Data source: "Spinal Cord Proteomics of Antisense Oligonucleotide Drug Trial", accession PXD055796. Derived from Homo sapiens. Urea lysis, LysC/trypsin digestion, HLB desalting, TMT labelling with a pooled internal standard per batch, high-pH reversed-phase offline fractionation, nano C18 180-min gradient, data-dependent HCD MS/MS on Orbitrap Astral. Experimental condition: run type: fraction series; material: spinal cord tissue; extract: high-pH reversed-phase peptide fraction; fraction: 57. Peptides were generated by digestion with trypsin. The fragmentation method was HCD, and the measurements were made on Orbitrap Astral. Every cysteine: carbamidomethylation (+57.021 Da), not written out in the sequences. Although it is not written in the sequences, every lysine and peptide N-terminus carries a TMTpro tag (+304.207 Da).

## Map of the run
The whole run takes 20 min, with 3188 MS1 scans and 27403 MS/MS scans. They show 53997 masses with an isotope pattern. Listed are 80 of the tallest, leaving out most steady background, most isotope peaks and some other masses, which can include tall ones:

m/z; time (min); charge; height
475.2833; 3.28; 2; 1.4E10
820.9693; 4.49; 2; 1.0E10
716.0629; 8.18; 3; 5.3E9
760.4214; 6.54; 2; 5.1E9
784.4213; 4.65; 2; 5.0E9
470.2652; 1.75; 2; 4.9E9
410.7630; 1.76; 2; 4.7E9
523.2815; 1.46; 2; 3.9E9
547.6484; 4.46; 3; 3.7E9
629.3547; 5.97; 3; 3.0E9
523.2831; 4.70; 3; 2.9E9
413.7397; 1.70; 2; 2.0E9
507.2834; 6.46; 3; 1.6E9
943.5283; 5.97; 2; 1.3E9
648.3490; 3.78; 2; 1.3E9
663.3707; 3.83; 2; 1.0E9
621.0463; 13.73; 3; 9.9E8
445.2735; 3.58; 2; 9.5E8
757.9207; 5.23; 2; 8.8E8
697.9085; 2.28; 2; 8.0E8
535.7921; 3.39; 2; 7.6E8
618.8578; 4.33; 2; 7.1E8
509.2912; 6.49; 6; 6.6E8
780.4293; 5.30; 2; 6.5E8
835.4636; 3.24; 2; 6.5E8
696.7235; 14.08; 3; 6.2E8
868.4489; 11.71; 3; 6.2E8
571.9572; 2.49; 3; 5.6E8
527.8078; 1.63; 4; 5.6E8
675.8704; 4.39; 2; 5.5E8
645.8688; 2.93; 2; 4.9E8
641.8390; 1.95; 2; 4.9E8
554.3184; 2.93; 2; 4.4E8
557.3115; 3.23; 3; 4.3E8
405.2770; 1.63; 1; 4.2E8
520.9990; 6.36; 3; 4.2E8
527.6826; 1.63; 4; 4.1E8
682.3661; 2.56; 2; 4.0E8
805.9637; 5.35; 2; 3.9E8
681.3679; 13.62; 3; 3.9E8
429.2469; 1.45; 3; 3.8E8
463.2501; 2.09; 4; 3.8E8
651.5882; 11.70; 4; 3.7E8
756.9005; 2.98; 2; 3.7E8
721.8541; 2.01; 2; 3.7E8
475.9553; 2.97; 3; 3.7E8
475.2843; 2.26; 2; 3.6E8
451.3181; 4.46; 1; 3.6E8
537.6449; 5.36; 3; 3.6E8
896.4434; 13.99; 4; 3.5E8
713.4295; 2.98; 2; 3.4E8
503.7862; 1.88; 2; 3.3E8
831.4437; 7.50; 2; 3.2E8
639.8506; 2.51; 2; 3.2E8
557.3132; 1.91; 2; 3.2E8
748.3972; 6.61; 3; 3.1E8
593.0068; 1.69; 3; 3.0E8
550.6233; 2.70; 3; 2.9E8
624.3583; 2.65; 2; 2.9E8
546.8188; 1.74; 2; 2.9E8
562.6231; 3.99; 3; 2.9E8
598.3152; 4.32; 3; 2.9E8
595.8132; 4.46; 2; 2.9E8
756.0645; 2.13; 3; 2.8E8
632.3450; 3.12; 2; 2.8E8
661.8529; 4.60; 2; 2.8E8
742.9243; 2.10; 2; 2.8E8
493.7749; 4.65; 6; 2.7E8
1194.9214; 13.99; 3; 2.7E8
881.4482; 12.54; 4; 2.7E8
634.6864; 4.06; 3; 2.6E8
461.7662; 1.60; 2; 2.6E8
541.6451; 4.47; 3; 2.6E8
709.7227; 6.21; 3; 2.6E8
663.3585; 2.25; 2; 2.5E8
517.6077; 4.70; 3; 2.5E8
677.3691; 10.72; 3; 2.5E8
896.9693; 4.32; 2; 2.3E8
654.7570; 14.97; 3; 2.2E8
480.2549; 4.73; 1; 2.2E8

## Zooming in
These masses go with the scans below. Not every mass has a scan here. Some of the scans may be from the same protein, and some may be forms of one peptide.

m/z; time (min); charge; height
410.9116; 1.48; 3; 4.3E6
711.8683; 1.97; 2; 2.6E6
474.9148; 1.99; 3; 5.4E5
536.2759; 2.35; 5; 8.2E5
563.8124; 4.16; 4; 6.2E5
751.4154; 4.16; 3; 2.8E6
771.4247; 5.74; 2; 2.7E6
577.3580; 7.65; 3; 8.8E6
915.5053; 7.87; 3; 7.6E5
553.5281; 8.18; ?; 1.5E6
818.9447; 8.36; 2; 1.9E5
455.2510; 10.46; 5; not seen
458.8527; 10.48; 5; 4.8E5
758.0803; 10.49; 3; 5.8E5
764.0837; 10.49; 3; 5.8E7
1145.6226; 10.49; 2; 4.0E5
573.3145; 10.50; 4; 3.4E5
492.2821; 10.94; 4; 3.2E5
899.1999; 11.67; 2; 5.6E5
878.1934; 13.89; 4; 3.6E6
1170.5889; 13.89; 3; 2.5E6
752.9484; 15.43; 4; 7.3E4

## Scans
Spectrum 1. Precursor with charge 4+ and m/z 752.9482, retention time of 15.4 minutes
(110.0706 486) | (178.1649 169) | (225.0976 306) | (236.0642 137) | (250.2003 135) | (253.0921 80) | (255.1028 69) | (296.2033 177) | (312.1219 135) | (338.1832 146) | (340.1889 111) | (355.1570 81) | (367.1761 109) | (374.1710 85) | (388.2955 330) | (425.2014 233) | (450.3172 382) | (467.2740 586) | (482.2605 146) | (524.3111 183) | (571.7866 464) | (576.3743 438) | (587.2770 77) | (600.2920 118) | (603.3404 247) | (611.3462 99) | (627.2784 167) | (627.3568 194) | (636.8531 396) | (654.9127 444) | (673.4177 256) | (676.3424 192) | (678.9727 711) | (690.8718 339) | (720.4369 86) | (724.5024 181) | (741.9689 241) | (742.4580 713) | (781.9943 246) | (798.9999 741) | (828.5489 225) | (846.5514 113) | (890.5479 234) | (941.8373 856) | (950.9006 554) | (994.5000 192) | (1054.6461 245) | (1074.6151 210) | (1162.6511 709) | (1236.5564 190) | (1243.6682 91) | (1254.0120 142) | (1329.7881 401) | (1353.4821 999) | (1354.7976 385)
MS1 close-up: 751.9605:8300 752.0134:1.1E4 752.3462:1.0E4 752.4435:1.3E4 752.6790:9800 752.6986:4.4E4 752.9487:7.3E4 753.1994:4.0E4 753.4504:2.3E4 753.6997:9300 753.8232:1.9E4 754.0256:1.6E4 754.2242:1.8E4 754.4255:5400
Peak annotations: 110.0706 immonium H | 576.3743 b3 | 673.4177 b4 | 741.9689 y8²⁺ | 1162.6511 b8
Match: ASLPNFLDHIIASVVENKK at M+1
How sure: toss-up, 45%
Lower-ranked matches: something else (toss-up, 55%)
Source protein: Lysine-specific demethylase 3B (KDM3B, Q7LBC6), if the peptide is right

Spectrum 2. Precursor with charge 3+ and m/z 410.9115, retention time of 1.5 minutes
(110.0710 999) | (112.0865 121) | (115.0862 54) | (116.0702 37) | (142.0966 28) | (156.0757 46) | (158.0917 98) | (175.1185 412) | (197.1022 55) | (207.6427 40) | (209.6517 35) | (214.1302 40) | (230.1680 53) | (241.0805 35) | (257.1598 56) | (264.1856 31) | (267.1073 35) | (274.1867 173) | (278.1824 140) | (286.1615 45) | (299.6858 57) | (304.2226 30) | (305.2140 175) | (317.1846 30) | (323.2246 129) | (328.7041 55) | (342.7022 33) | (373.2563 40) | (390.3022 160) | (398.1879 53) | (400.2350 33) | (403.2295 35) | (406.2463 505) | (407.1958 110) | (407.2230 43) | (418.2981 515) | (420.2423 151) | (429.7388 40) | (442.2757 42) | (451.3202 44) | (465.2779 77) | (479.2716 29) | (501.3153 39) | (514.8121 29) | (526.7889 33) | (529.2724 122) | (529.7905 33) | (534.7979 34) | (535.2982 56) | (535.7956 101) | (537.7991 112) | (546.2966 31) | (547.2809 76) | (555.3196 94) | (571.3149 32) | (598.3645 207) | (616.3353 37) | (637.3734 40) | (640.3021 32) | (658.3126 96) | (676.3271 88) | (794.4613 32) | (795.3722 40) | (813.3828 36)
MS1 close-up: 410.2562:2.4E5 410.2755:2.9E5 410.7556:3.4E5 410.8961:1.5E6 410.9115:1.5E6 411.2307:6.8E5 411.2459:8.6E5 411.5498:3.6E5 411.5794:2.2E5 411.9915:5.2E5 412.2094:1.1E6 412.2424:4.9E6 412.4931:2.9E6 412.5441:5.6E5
Peak annotations: 112.0865 immonium R-NH3 | 158.0917 y1-NH3 | 175.1185 y1 | 257.1598 y2-NH3 | 274.1867 y2 | 299.6858 y5²⁺ | 305.2140 cleaved tag | 317.1846 b3²⁺ | 373.2563 y3 | 406.2463 y7²⁺ | 420.2423 b1 | 429.7388 b5²⁺ | 479.2716 b6²⁺ | 501.3153 y4 | 598.3645 y5 | 616.3353 b3-NH3 | 794.4613 y7-NH3
Match: DGRPQVVR
How sure: near certain, 99%
Source protein: Tenascin-X (TNXB, P22105)

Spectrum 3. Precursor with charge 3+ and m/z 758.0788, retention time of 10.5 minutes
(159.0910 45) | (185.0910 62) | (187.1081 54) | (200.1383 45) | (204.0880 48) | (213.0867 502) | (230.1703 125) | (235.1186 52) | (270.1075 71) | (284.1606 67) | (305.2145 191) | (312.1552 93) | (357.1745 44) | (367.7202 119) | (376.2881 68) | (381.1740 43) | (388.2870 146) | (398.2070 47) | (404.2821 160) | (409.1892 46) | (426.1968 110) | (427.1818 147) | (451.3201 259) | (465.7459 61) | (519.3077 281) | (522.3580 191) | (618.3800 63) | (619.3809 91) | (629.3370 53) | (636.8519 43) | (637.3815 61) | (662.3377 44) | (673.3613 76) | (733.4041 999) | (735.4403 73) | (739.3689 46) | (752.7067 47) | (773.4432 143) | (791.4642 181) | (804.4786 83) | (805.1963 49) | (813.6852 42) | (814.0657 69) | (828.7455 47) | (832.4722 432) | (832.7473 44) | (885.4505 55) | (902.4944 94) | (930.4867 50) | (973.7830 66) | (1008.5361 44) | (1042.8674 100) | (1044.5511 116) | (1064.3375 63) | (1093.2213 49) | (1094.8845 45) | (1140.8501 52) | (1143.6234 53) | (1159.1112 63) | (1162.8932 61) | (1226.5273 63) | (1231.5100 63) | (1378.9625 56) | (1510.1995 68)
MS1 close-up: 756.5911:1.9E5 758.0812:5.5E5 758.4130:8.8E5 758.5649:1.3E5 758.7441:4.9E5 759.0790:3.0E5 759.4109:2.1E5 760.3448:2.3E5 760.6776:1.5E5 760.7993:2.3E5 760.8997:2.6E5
Peak annotations: -
Match: unknown

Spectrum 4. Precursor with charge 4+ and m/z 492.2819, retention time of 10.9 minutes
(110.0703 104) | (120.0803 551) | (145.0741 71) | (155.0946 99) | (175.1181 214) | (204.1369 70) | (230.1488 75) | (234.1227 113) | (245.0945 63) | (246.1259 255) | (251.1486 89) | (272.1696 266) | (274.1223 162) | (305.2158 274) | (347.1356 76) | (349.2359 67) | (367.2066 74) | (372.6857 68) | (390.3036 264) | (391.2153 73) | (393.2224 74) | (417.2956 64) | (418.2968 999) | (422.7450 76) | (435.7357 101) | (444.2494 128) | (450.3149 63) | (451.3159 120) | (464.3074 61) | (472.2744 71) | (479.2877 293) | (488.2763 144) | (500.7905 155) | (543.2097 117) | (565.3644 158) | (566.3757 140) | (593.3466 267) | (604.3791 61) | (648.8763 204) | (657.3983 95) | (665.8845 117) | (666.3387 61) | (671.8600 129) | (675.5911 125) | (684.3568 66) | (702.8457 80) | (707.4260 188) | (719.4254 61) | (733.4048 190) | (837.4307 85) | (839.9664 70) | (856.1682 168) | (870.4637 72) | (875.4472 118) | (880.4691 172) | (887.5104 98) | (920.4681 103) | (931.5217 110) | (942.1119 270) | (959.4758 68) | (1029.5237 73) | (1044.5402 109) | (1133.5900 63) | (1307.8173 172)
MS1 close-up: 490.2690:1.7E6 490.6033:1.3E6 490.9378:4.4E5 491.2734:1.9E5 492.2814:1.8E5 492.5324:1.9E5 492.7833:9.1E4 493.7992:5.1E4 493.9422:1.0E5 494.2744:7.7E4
Peak annotations: 110.0703 immonium H | 120.0803 immonium F | 175.1181 y1 | 272.1696 y2 | 305.2158 cleaved tag | 367.2066 y6-NH3²⁺ | 390.3036 a1 | 391.2153 y3-H2O | 418.2968 b1 | 435.7357 y7-NH3²⁺ | 444.2494 y7²⁺ | 500.7905 y8²⁺ | 565.3644 b2 | 593.3466 y5 | 733.4048 y6-NH3 | 870.4637 y7-NH3
Match: LFQCLLHR[Deamidated]ALHPR
How sure: very likely, 85%
Lower-ranked matches: something else (long shot, 15%)
Source protein: X-ray repair cross-complementing protein 5 (XRCC5, P13010)

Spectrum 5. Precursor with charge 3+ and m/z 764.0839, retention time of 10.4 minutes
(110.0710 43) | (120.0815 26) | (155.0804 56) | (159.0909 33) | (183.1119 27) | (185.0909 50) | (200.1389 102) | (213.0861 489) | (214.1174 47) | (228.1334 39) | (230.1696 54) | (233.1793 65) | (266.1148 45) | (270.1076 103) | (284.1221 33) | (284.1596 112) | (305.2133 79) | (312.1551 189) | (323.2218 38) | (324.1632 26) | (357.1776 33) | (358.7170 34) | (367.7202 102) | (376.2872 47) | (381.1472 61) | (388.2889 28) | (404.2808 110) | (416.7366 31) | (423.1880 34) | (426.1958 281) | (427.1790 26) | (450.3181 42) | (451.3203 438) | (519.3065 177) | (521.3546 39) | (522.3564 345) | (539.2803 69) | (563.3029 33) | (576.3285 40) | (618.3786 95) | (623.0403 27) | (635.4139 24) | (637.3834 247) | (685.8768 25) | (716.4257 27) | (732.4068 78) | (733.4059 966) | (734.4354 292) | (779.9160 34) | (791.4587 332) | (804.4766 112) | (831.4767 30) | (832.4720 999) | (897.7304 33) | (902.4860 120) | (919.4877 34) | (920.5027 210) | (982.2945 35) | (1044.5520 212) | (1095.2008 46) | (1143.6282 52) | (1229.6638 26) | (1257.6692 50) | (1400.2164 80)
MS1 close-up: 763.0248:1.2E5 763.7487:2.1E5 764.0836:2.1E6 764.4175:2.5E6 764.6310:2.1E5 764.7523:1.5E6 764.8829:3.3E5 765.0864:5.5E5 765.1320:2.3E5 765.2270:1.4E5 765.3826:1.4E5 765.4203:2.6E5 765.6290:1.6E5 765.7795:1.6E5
Peak annotations: 155.0804 int. GP | 185.0909 int. PD-CO | 200.1389 int. NI-CO | 213.0861 int. PD | 214.1174 int. VN | 228.1334 int. NI | 266.1148 int. EGP-H2O | 270.1076 int. GPD | 284.1221 int. EGP | 305.2133 cleaved tag | 312.1551 int. DVP | 357.1776 int. NIE | 358.7170 y4-H2O²⁺ | 367.7202 y4²⁺ | 376.2872 a1 | 404.2808 b1 | 426.1958 int. PDVN | 427.1790 int. DVPD | 451.3203 y1 | 519.3065 b2 | 522.3564 y2 | 539.2803 int. PDVNI | 618.3786 b3 | 637.3834 y3 | 716.4257 y4-H2O | 733.4059 b4 | 734.4354 y4 | 791.4587 y5 | 804.4766 a5 | 832.4720 b5 | 902.4860 y6-H2O | 920.5027 y6 | 1044.5520 b7 | 1143.6282 b8 | 1229.6638 y9-NH3 | 1257.6692 b9
Match: VDVDVPDVNIEGPDAK
How sure: near certain, 99%
Source protein: Neuroblast differentiation-associated protein AHNAK (AHNAK, Q09666)

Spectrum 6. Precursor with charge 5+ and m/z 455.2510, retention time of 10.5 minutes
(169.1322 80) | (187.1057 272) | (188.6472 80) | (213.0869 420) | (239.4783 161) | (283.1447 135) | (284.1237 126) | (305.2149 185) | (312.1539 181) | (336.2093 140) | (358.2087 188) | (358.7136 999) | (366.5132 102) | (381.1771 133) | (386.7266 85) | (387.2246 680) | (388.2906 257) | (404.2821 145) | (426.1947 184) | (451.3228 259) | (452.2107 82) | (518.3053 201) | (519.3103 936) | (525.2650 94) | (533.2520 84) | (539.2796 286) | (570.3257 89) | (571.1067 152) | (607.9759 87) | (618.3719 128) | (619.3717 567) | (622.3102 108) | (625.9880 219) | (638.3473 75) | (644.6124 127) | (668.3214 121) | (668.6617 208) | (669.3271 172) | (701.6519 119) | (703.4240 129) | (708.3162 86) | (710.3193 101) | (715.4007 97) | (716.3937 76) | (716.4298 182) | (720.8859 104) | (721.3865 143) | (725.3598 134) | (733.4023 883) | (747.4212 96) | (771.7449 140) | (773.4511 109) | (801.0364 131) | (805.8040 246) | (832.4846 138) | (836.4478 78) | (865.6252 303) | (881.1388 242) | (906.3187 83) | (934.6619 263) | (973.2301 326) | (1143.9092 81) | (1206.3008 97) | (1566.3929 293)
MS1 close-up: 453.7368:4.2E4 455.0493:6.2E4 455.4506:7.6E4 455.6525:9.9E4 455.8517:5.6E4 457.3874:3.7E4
Compared with scan 5, this peptide measures about 18.01 Da lighter. Shared peaks include scan 5's b1, b2, b3, b4, b5 and y1. Shifted by that mass, divided by the ion's charge: scan 5's y3 to 619.3717, y4 to 716.4298, y4²⁺ to 358.7136, y5 to 773.4511.
Peak annotations: 284.1237 int. EGP | 305.2149 cleaved tag | 312.1539 int. DVP | 358.7136 y4²⁺ | 387.2246 y5²⁺ | 404.2821 b1 | 426.1947 int. PDVN | 451.3228 y1 | 519.3103 b2 | 539.2796 int. PDVNI | 618.3719 b3 | 619.3717 y3 | 668.3214 int. PDVNIE | 715.4007 b4-H2O | 716.4298 y4 | 720.8859 y11²⁺ | 721.3865 y11²⁺ isotope | 733.4023 b4 | 773.4511 y5 | 832.4846 b5
Match: VDVDVPDVNIEGPD[Dehydrated]AK
How sure: very likely, 85%
Lower-ranked matches: something else (long shot, 15%)
Source protein: Neuroblast differentiation-associated protein AHNAK (AHNAK, Q09666)

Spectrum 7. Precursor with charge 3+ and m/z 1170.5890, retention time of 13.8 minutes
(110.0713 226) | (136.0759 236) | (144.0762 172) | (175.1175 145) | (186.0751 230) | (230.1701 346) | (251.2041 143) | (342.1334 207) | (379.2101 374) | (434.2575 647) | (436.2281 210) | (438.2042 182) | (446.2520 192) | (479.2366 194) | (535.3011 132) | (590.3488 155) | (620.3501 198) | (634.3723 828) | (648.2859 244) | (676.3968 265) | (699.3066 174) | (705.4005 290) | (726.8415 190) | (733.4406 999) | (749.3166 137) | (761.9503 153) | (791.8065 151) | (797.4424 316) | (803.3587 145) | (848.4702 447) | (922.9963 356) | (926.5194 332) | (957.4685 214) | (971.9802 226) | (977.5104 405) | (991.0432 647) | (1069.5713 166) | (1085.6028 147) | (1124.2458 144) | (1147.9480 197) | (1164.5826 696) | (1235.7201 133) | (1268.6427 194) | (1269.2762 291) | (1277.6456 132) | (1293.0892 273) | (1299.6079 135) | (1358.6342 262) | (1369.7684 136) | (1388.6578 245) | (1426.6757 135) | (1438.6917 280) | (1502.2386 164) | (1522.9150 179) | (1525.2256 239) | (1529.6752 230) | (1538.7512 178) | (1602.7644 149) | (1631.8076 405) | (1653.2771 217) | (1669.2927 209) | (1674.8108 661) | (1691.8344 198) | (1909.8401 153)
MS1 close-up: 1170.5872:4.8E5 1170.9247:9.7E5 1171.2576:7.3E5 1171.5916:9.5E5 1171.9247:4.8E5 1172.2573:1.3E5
Peak annotations: 136.0759 immonium Y | 175.1175 y1 | 379.2101 y3 | 434.2575 b1 | 535.3011 b2 | 620.3501 y5 | 634.3723 b3 | 705.4005 y9²⁺ | 733.4406 y6 | 761.9503 y10²⁺ | 797.4424 b4 | 848.4702 y7 | 926.5194 y13²⁺ | 957.4685 b5 | 977.5104 y8 | 991.0432 y14²⁺ | 1164.5826 precursor-H2O³⁺ | 1268.6427 y19-NH3²⁺ | 1299.6079 b8 | 1438.6917 y21²⁺ | 1502.2386 b20²⁺ | 1522.9150 y10 | 1529.6752 b10 | 1538.7512 y23²⁺
Match: ETVYCLNDDDETEVLKEDIIQGFR
How sure: near certain, 99%
Source protein: X-ray repair cross-complementing protein 5 (XRCC5, P13010)

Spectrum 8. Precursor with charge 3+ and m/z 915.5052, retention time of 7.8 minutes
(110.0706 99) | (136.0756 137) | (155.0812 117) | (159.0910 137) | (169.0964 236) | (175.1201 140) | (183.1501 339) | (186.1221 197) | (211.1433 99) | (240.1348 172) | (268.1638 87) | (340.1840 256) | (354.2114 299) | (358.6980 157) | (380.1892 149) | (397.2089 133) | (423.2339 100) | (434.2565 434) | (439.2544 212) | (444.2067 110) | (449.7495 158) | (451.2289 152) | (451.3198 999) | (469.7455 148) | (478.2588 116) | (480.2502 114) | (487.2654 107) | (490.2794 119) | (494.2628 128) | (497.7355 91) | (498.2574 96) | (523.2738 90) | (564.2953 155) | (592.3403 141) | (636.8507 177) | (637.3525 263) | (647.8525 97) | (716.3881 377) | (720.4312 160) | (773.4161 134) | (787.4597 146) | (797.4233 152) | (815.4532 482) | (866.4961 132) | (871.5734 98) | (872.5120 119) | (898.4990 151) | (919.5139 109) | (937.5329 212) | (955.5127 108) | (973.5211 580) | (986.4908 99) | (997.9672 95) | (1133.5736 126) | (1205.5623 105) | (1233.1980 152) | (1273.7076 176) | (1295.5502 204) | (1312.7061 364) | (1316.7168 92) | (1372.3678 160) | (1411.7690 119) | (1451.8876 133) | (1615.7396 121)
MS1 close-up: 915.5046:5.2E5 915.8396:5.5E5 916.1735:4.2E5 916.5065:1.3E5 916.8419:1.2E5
Peak annotations: -
Match: not identified

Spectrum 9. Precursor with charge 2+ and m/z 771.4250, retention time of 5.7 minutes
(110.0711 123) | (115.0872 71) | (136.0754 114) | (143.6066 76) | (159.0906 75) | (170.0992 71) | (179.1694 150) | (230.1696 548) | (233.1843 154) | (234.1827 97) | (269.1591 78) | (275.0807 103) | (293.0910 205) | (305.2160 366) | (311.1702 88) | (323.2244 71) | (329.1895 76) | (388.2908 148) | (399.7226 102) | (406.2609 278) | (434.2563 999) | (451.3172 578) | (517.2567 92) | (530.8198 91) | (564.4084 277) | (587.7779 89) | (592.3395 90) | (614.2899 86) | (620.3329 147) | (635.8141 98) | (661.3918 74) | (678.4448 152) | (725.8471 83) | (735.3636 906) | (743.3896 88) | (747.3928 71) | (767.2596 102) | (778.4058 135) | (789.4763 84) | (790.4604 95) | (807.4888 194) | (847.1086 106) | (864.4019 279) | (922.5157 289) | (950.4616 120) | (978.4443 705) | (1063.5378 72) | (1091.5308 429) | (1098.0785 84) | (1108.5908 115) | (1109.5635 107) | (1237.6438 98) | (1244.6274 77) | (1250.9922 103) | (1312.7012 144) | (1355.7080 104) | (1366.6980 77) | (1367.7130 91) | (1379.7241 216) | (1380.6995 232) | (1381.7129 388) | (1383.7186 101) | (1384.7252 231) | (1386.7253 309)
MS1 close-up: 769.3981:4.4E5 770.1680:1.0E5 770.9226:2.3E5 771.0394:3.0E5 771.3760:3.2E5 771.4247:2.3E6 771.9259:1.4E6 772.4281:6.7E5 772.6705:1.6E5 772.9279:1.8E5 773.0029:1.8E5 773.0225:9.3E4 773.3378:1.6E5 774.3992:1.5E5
Peak annotations: 159.0906 immonium W | 305.2160 cleaved tag | 406.2609 a1 | 434.2563 b1 | 451.3172 y1 | 564.4084 y2 | 592.3395 a2 | 620.3329 b2 | 678.4448 y3 | 735.3636 b3 | 789.4763 y4-H2O | 790.4604 y4-NH3 | 807.4888 y4 | 864.4019 b4 | 922.5157 y5 | 978.4443 b5 | 1063.5378 a6 | 1091.5308 b6 | 1108.5908 y6
Match: EWDENLK
How sure: near certain, 99%
Source protein: Protein cereblon (CRBN, Q96SW2)

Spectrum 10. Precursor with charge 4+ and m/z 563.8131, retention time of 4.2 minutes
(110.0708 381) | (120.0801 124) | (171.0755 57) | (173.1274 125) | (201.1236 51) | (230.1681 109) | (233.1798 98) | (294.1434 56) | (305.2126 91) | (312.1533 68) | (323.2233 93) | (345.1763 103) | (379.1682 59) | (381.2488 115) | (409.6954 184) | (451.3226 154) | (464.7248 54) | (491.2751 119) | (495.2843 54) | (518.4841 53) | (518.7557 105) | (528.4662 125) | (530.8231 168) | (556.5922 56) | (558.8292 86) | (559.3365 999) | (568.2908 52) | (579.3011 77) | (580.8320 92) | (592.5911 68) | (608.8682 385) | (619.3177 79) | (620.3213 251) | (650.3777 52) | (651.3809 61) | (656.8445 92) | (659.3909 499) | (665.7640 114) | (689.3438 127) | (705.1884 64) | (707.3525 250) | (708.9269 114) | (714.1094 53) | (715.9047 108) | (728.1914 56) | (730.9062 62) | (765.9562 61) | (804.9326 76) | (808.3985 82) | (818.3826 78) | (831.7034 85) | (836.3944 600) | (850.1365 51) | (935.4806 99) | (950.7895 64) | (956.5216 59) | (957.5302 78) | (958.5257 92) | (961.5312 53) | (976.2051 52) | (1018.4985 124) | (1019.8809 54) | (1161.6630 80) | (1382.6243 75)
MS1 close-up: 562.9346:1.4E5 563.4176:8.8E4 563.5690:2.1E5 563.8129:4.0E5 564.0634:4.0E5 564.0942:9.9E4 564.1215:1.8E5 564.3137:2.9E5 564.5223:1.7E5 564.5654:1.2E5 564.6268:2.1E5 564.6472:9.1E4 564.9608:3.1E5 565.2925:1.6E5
Peak annotations: 173.1274 int. VT-CO | 201.1236 int. VT | 305.2126 cleaved tag | 381.2488 y4²⁺ | 451.3226 y1 | 491.2751 b2 | 530.8231 y7²⁺ | 559.3365 y8²⁺ | 608.8682 y9²⁺ | 620.3213 b3 | 650.3777 y10-H2O²⁺ | 659.3909 y10²⁺ | 689.3438 b4-H2O | 707.3525 b4 | 708.9269 y11²⁺ | 808.3985 a5 | 818.3826 b5-H2O | 836.3944 b5 | 1018.4985 b7-H2O
Match: GEESEVTVGGLEPGRK
How sure: near certain, 99%
Source protein: Tenascin-X (TNXB, P22105)

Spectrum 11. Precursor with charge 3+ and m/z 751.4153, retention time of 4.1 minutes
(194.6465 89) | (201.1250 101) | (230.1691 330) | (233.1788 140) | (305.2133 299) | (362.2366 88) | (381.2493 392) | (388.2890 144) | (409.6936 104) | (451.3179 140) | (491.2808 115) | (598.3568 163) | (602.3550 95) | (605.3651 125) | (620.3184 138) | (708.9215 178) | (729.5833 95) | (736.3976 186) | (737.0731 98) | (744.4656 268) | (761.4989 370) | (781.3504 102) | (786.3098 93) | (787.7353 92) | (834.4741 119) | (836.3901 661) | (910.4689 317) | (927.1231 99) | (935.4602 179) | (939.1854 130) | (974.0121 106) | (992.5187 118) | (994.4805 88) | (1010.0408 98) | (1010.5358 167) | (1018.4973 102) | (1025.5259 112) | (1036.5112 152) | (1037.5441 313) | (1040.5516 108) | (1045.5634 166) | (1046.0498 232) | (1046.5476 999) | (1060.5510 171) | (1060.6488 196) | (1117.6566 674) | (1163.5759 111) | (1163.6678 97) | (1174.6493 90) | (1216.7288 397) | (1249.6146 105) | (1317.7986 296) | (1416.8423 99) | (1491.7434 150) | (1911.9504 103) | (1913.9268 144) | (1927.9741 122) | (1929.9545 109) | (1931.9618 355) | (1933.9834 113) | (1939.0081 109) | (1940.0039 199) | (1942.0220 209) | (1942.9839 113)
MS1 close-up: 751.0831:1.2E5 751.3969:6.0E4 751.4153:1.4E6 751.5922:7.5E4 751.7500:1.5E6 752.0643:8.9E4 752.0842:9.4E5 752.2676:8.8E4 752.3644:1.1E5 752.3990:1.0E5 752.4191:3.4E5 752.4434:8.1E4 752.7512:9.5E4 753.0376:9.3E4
The same neutral mass as scan 10, at another charge and at about the same time. Shared peaks include that scan's b2, b3, b5, y1, y4²⁺ and y11²⁺.
Peak annotations: 305.2133 cleaved tag | 362.2366 b1 | 381.2493 y4²⁺ | 451.3179 y1 | 491.2808 b2 | 620.3184 b3 | 708.9215 y11²⁺ | 744.4656 y4-NH3 | 761.4989 y4 | 836.3901 b5 | 935.4602 b6 | 1018.4973 b7-H2O | 1036.5112 b7 | 1060.6488 y7 | 1117.6566 y8 | 1216.7288 y9 | 1249.6146 b10 | 1416.8423 y11 | 1491.7434 b12
Match: GEESEVTVGGLEPGRK
How sure: near certain, 99%
Source protein: Tenascin-X (TNXB, P22105)

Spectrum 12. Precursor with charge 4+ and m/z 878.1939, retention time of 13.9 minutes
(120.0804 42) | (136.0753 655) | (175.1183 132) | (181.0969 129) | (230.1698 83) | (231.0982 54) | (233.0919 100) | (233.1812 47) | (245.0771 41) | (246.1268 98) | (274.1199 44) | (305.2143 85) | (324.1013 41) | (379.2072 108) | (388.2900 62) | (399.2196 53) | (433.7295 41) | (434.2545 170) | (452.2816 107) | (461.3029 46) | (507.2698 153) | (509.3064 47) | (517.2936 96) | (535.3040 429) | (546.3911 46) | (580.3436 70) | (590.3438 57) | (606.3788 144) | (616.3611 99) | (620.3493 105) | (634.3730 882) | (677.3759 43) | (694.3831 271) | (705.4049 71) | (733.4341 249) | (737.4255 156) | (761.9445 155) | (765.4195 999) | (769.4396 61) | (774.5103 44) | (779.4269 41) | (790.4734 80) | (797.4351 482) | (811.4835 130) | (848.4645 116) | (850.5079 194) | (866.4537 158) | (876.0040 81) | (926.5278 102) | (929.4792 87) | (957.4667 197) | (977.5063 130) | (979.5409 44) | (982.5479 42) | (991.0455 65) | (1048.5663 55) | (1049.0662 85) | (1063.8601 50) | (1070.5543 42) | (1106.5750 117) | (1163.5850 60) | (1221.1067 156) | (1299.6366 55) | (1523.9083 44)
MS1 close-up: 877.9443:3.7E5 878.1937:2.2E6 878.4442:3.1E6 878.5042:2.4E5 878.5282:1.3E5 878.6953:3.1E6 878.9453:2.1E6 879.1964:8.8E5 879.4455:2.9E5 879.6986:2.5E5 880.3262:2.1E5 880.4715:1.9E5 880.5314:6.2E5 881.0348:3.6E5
The same neutral mass as scan 7, at another charge and at about the same time. Shared peaks include scan 7's y5, y6, y7, y8, y9²⁺, y10²⁺, y13²⁺ and y14²⁺.
Peak annotations: 120.0804 immonium F | 136.0753 immonium Y | 175.1183 y1 | 231.0982 int. ET | 245.0771 int. DE | 246.1268 int. CL-CO | 274.1199 int. CL | 305.2143 cleaved tag | 324.1013 int. YC | 379.2072 y3 | 434.2545 b1 | 507.2698 y4 | 517.2936 b2-H2O | 535.3040 b2 | 546.3911 int. LK | 606.3788 a3 | 616.3611 b3-H2O | 620.3493 y5 | 634.3730 b3 | 677.3759 int. KED | 705.4049 y9²⁺ | 733.4341 y6 | 761.9445 y10²⁺ | 769.4396 a4 | 779.4269 b4-H2O | 797.4351 b4 | 811.4835 y11²⁺ | 848.4645 y7 | 876.0040 y12²⁺ | 926.5278 y13²⁺ | 957.4667 b5 | 977.5063 y8 | 982.5479 y14-NH3²⁺ | 991.0455 y14²⁺ | 1048.5663 y15²⁺ | 1049.0662 y15²⁺ isotope | 1070.5543 b6 | 1163.5850 y17²⁺ | 1299.6366 b8
Match: ETVYCLNDDDETEVLKEDIIQGFR
How sure: near certain, 99%
Source protein: X-ray repair cross-complementing protein 5 (XRCC5, P13010)

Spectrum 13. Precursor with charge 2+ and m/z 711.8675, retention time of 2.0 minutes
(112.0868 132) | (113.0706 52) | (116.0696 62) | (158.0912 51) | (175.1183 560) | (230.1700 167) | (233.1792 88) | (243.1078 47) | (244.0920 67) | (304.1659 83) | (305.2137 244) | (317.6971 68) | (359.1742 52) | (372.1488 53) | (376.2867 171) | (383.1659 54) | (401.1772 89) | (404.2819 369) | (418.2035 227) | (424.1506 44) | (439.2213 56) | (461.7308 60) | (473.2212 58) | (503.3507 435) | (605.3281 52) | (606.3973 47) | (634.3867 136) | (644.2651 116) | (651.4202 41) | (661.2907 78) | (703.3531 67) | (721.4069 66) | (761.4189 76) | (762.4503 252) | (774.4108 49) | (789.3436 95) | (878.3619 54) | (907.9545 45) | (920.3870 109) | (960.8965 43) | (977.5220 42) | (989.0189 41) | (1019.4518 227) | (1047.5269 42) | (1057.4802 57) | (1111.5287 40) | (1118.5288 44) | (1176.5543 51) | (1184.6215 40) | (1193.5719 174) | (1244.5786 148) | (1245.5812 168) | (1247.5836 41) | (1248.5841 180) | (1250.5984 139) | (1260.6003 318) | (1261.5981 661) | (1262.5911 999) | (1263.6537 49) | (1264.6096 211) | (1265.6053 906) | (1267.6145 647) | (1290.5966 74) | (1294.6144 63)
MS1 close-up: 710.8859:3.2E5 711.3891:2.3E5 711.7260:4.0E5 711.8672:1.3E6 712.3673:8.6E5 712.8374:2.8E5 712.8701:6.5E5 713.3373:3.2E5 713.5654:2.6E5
Peak annotations: 112.0868 immonium R-NH3 | 158.0912 y1-NH3 | 175.1183 y1 | 304.1659 y2 | 305.2137 cleaved tag | 359.1742 int. VMQ | 372.1488 int. QNE | 376.2867 a1 | 401.1772 y3-NH3 | 404.2819 b1 | 418.2035 y3 | 503.3507 b2 | 606.3973 a3 | 634.3867 b3 | 644.2651 y5-NH3 | 661.2907 y5 | 703.3531 precursor-NH3²⁺ | 762.4503 b4 | 789.3436 y6 | 920.3870 y7 | 1019.4518 y8
Match: VVMQNENER
How sure: near certain, 99%
Source protein: Unconventional myosin-If (MYO1F, O00160)

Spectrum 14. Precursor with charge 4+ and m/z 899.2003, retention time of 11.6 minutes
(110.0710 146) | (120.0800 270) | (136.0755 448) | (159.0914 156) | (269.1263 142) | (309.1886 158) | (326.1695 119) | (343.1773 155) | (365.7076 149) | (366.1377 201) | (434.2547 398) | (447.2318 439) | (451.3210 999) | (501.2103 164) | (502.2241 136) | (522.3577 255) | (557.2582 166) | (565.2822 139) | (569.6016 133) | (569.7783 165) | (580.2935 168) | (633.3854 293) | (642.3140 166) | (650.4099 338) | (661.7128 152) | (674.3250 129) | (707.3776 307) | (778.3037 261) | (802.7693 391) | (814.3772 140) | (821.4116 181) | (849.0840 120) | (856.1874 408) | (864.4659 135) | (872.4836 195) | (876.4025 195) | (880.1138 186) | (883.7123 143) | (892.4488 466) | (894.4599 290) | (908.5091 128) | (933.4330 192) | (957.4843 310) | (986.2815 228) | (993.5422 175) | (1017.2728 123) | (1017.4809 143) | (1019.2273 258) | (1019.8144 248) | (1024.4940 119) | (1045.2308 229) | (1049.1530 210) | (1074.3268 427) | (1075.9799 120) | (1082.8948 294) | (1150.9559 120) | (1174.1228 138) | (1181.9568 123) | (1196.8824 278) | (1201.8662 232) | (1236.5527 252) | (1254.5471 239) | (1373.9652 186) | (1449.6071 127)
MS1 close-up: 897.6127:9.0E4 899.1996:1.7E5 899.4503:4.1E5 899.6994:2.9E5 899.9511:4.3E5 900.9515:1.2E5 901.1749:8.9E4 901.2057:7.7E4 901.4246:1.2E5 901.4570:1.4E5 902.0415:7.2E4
Peak annotations: 120.0800 immonium F | 136.0755 immonium Y | 434.2547 b1 | 451.3210 y1 | 522.3577 y2 | 633.3854 y3-NH3 | 650.4099 y3 | 707.3776 b3 | 821.4116 b4 | 892.4488 b5 | 894.4599 precursor-H2O⁴⁺ | 908.5091 y5 | 1024.4940 b22³⁺
Match: EICNAYTELN[Deamidated]DPMRQRQLFEEQAK at M+1
How sure: toss-up, 45%
Lower-ranked matches: EICNAYTELNDPMRQRQ[Deamidated]LFEEQAK at M+1 (long shot, 20%); EICNAYTELNDPMRQ[Deamidated]RQLFEEQAK at M+1 (long shot, 15%); EICNAYTELNDPMRQRQLFEEQAK at M+2 (long shot, 10%)
Source protein: Lysine--tRNA ligase (KARS1, Q15046)

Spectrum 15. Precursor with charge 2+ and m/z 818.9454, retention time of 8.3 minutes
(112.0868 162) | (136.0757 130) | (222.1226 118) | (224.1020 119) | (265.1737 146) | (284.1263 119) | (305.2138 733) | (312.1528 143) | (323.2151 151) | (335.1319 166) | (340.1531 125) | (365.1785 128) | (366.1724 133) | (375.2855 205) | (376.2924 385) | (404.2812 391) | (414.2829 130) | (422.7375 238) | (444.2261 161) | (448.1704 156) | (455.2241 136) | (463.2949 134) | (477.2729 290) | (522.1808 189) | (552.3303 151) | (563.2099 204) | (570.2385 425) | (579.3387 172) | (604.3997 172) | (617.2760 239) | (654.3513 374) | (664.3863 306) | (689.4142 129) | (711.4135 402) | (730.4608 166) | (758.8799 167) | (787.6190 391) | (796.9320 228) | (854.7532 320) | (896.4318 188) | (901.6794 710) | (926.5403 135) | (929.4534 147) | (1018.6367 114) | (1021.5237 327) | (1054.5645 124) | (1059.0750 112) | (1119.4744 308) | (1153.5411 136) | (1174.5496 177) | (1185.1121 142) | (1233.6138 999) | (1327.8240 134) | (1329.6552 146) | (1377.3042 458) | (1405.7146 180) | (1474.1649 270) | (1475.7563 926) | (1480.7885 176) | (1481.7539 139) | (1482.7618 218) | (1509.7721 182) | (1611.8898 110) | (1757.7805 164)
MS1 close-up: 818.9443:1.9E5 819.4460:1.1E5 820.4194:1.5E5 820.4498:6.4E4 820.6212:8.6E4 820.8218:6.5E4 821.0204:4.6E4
Peak annotations: 112.0868 immonium R-NH3 | 136.0757 immonium Y | 305.2138 cleaved tag | 376.2924 a1 | 404.2812 b1 | 664.3863 y5 | 1021.5237 y8 | 1054.5645 b7-H2O | 1233.6138 y10
Match: VPDVEEVNLYR
How sure: very likely, 90%
Source protein: Tubulin polyglutamylase TTLL7 (TTLL7, Q6ZT98)

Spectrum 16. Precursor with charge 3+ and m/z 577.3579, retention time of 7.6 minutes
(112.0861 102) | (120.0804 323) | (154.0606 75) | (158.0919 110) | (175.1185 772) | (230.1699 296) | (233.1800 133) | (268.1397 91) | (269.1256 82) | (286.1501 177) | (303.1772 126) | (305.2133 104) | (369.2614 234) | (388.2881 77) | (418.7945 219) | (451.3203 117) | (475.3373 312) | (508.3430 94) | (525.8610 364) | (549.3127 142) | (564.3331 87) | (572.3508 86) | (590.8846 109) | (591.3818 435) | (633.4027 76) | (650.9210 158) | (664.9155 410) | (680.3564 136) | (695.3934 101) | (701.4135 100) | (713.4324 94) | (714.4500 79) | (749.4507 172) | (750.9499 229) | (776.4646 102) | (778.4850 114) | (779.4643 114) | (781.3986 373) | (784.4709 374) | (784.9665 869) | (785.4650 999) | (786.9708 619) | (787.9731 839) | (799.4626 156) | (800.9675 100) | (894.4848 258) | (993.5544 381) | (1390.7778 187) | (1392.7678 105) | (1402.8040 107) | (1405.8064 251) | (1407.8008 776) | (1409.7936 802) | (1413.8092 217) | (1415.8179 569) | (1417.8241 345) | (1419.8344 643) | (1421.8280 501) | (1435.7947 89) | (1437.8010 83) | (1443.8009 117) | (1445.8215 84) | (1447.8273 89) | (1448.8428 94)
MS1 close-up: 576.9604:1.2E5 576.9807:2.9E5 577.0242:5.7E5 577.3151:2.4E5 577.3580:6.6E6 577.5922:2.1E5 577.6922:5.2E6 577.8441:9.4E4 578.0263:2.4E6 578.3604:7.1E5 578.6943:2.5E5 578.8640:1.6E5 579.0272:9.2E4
Peak annotations: 112.0861 immonium R-NH3 | 120.0804 immonium F | 158.0919 y1-NH3 | 175.1185 y1 | 286.1501 y2-NH3 | 303.1772 y2 | 305.2133 cleaved tag | 369.2614 b1²⁺ | 418.7945 b2²⁺ | 475.3373 b3²⁺ | 525.8610 b4²⁺ | 549.3127 y4 | 591.3818 b5²⁺ | 664.9155 b6²⁺ | 680.3564 y5 | 714.4500 b7²⁺ | 778.4850 b8²⁺ | 781.3986 y6 | 894.4848 y7 | 993.5544 y8
Match: KVITMFVQR
How sure: near certain, 99%
Source protein: X-ray repair cross-complementing protein 5 (XRCC5, P13010)

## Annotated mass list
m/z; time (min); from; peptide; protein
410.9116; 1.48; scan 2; DGRPQVVR; TNXB
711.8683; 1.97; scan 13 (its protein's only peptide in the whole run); VVMQNENER; MYO1F (rests on one peptide)
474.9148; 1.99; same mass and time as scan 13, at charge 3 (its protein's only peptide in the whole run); VVMQNENER; MYO1F (rests on one peptide)
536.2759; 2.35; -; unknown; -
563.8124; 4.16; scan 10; GEESEVTVGGLEPGRK; TNXB
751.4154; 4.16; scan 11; GEESEVTVGGLEPGRK; TNXB
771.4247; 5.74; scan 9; EWDENLK; CRBN
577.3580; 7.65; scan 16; KVITMFVQR; XRCC5
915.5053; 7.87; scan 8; unknown; -
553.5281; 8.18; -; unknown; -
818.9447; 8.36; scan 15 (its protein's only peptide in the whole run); VPDVEEVNLYR; TTLL7 (rests on one peptide)
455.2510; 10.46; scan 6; VDVDVPDVNIEGPD[Dehydrated]AK; AHNAK
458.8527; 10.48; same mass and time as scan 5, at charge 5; VDVDVPDVNIEGPDAK; AHNAK
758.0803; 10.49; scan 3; unknown; -
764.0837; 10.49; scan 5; VDVDVPDVNIEGPDAK; AHNAK
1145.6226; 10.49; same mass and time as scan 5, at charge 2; VDVDVPDVNIEGPDAK; AHNAK
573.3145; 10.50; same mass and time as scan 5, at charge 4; VDVDVPDVNIEGPDAK; AHNAK
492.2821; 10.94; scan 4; LFQCLLHR[Deamidated]ALHPR; XRCC5
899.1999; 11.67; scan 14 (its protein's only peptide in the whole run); EICNAYTELN[Deamidated]DPMRQRQLFEEQAK at M+1 (uncertain); KARS1 (rests on one peptide)
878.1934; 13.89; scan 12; ETVYCLNDDDETEVLKEDIIQGFR; XRCC5
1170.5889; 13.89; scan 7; ETVYCLNDDDETEVLKEDIIQGFR; XRCC5
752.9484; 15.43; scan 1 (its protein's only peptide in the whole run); ASLPNFLDHIIASVVENKK at M+1 (only a guess); KDM3B, if the peptide is right (rests on one peptide)

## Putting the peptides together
- Scans 2, 10 and 11: 2 peptides of Tenascin-X (TNXB, P22105). These scans cover residues 2133-2140 and 2143-2158 of its 4244 residues.
- Scans 4, 7, 12 and 16: 3 peptides of X-ray repair cross-complementing protein 5 (XRCC5, P13010). These scans cover residues 36-44, 292-315 and 490-502 of its 732 residues.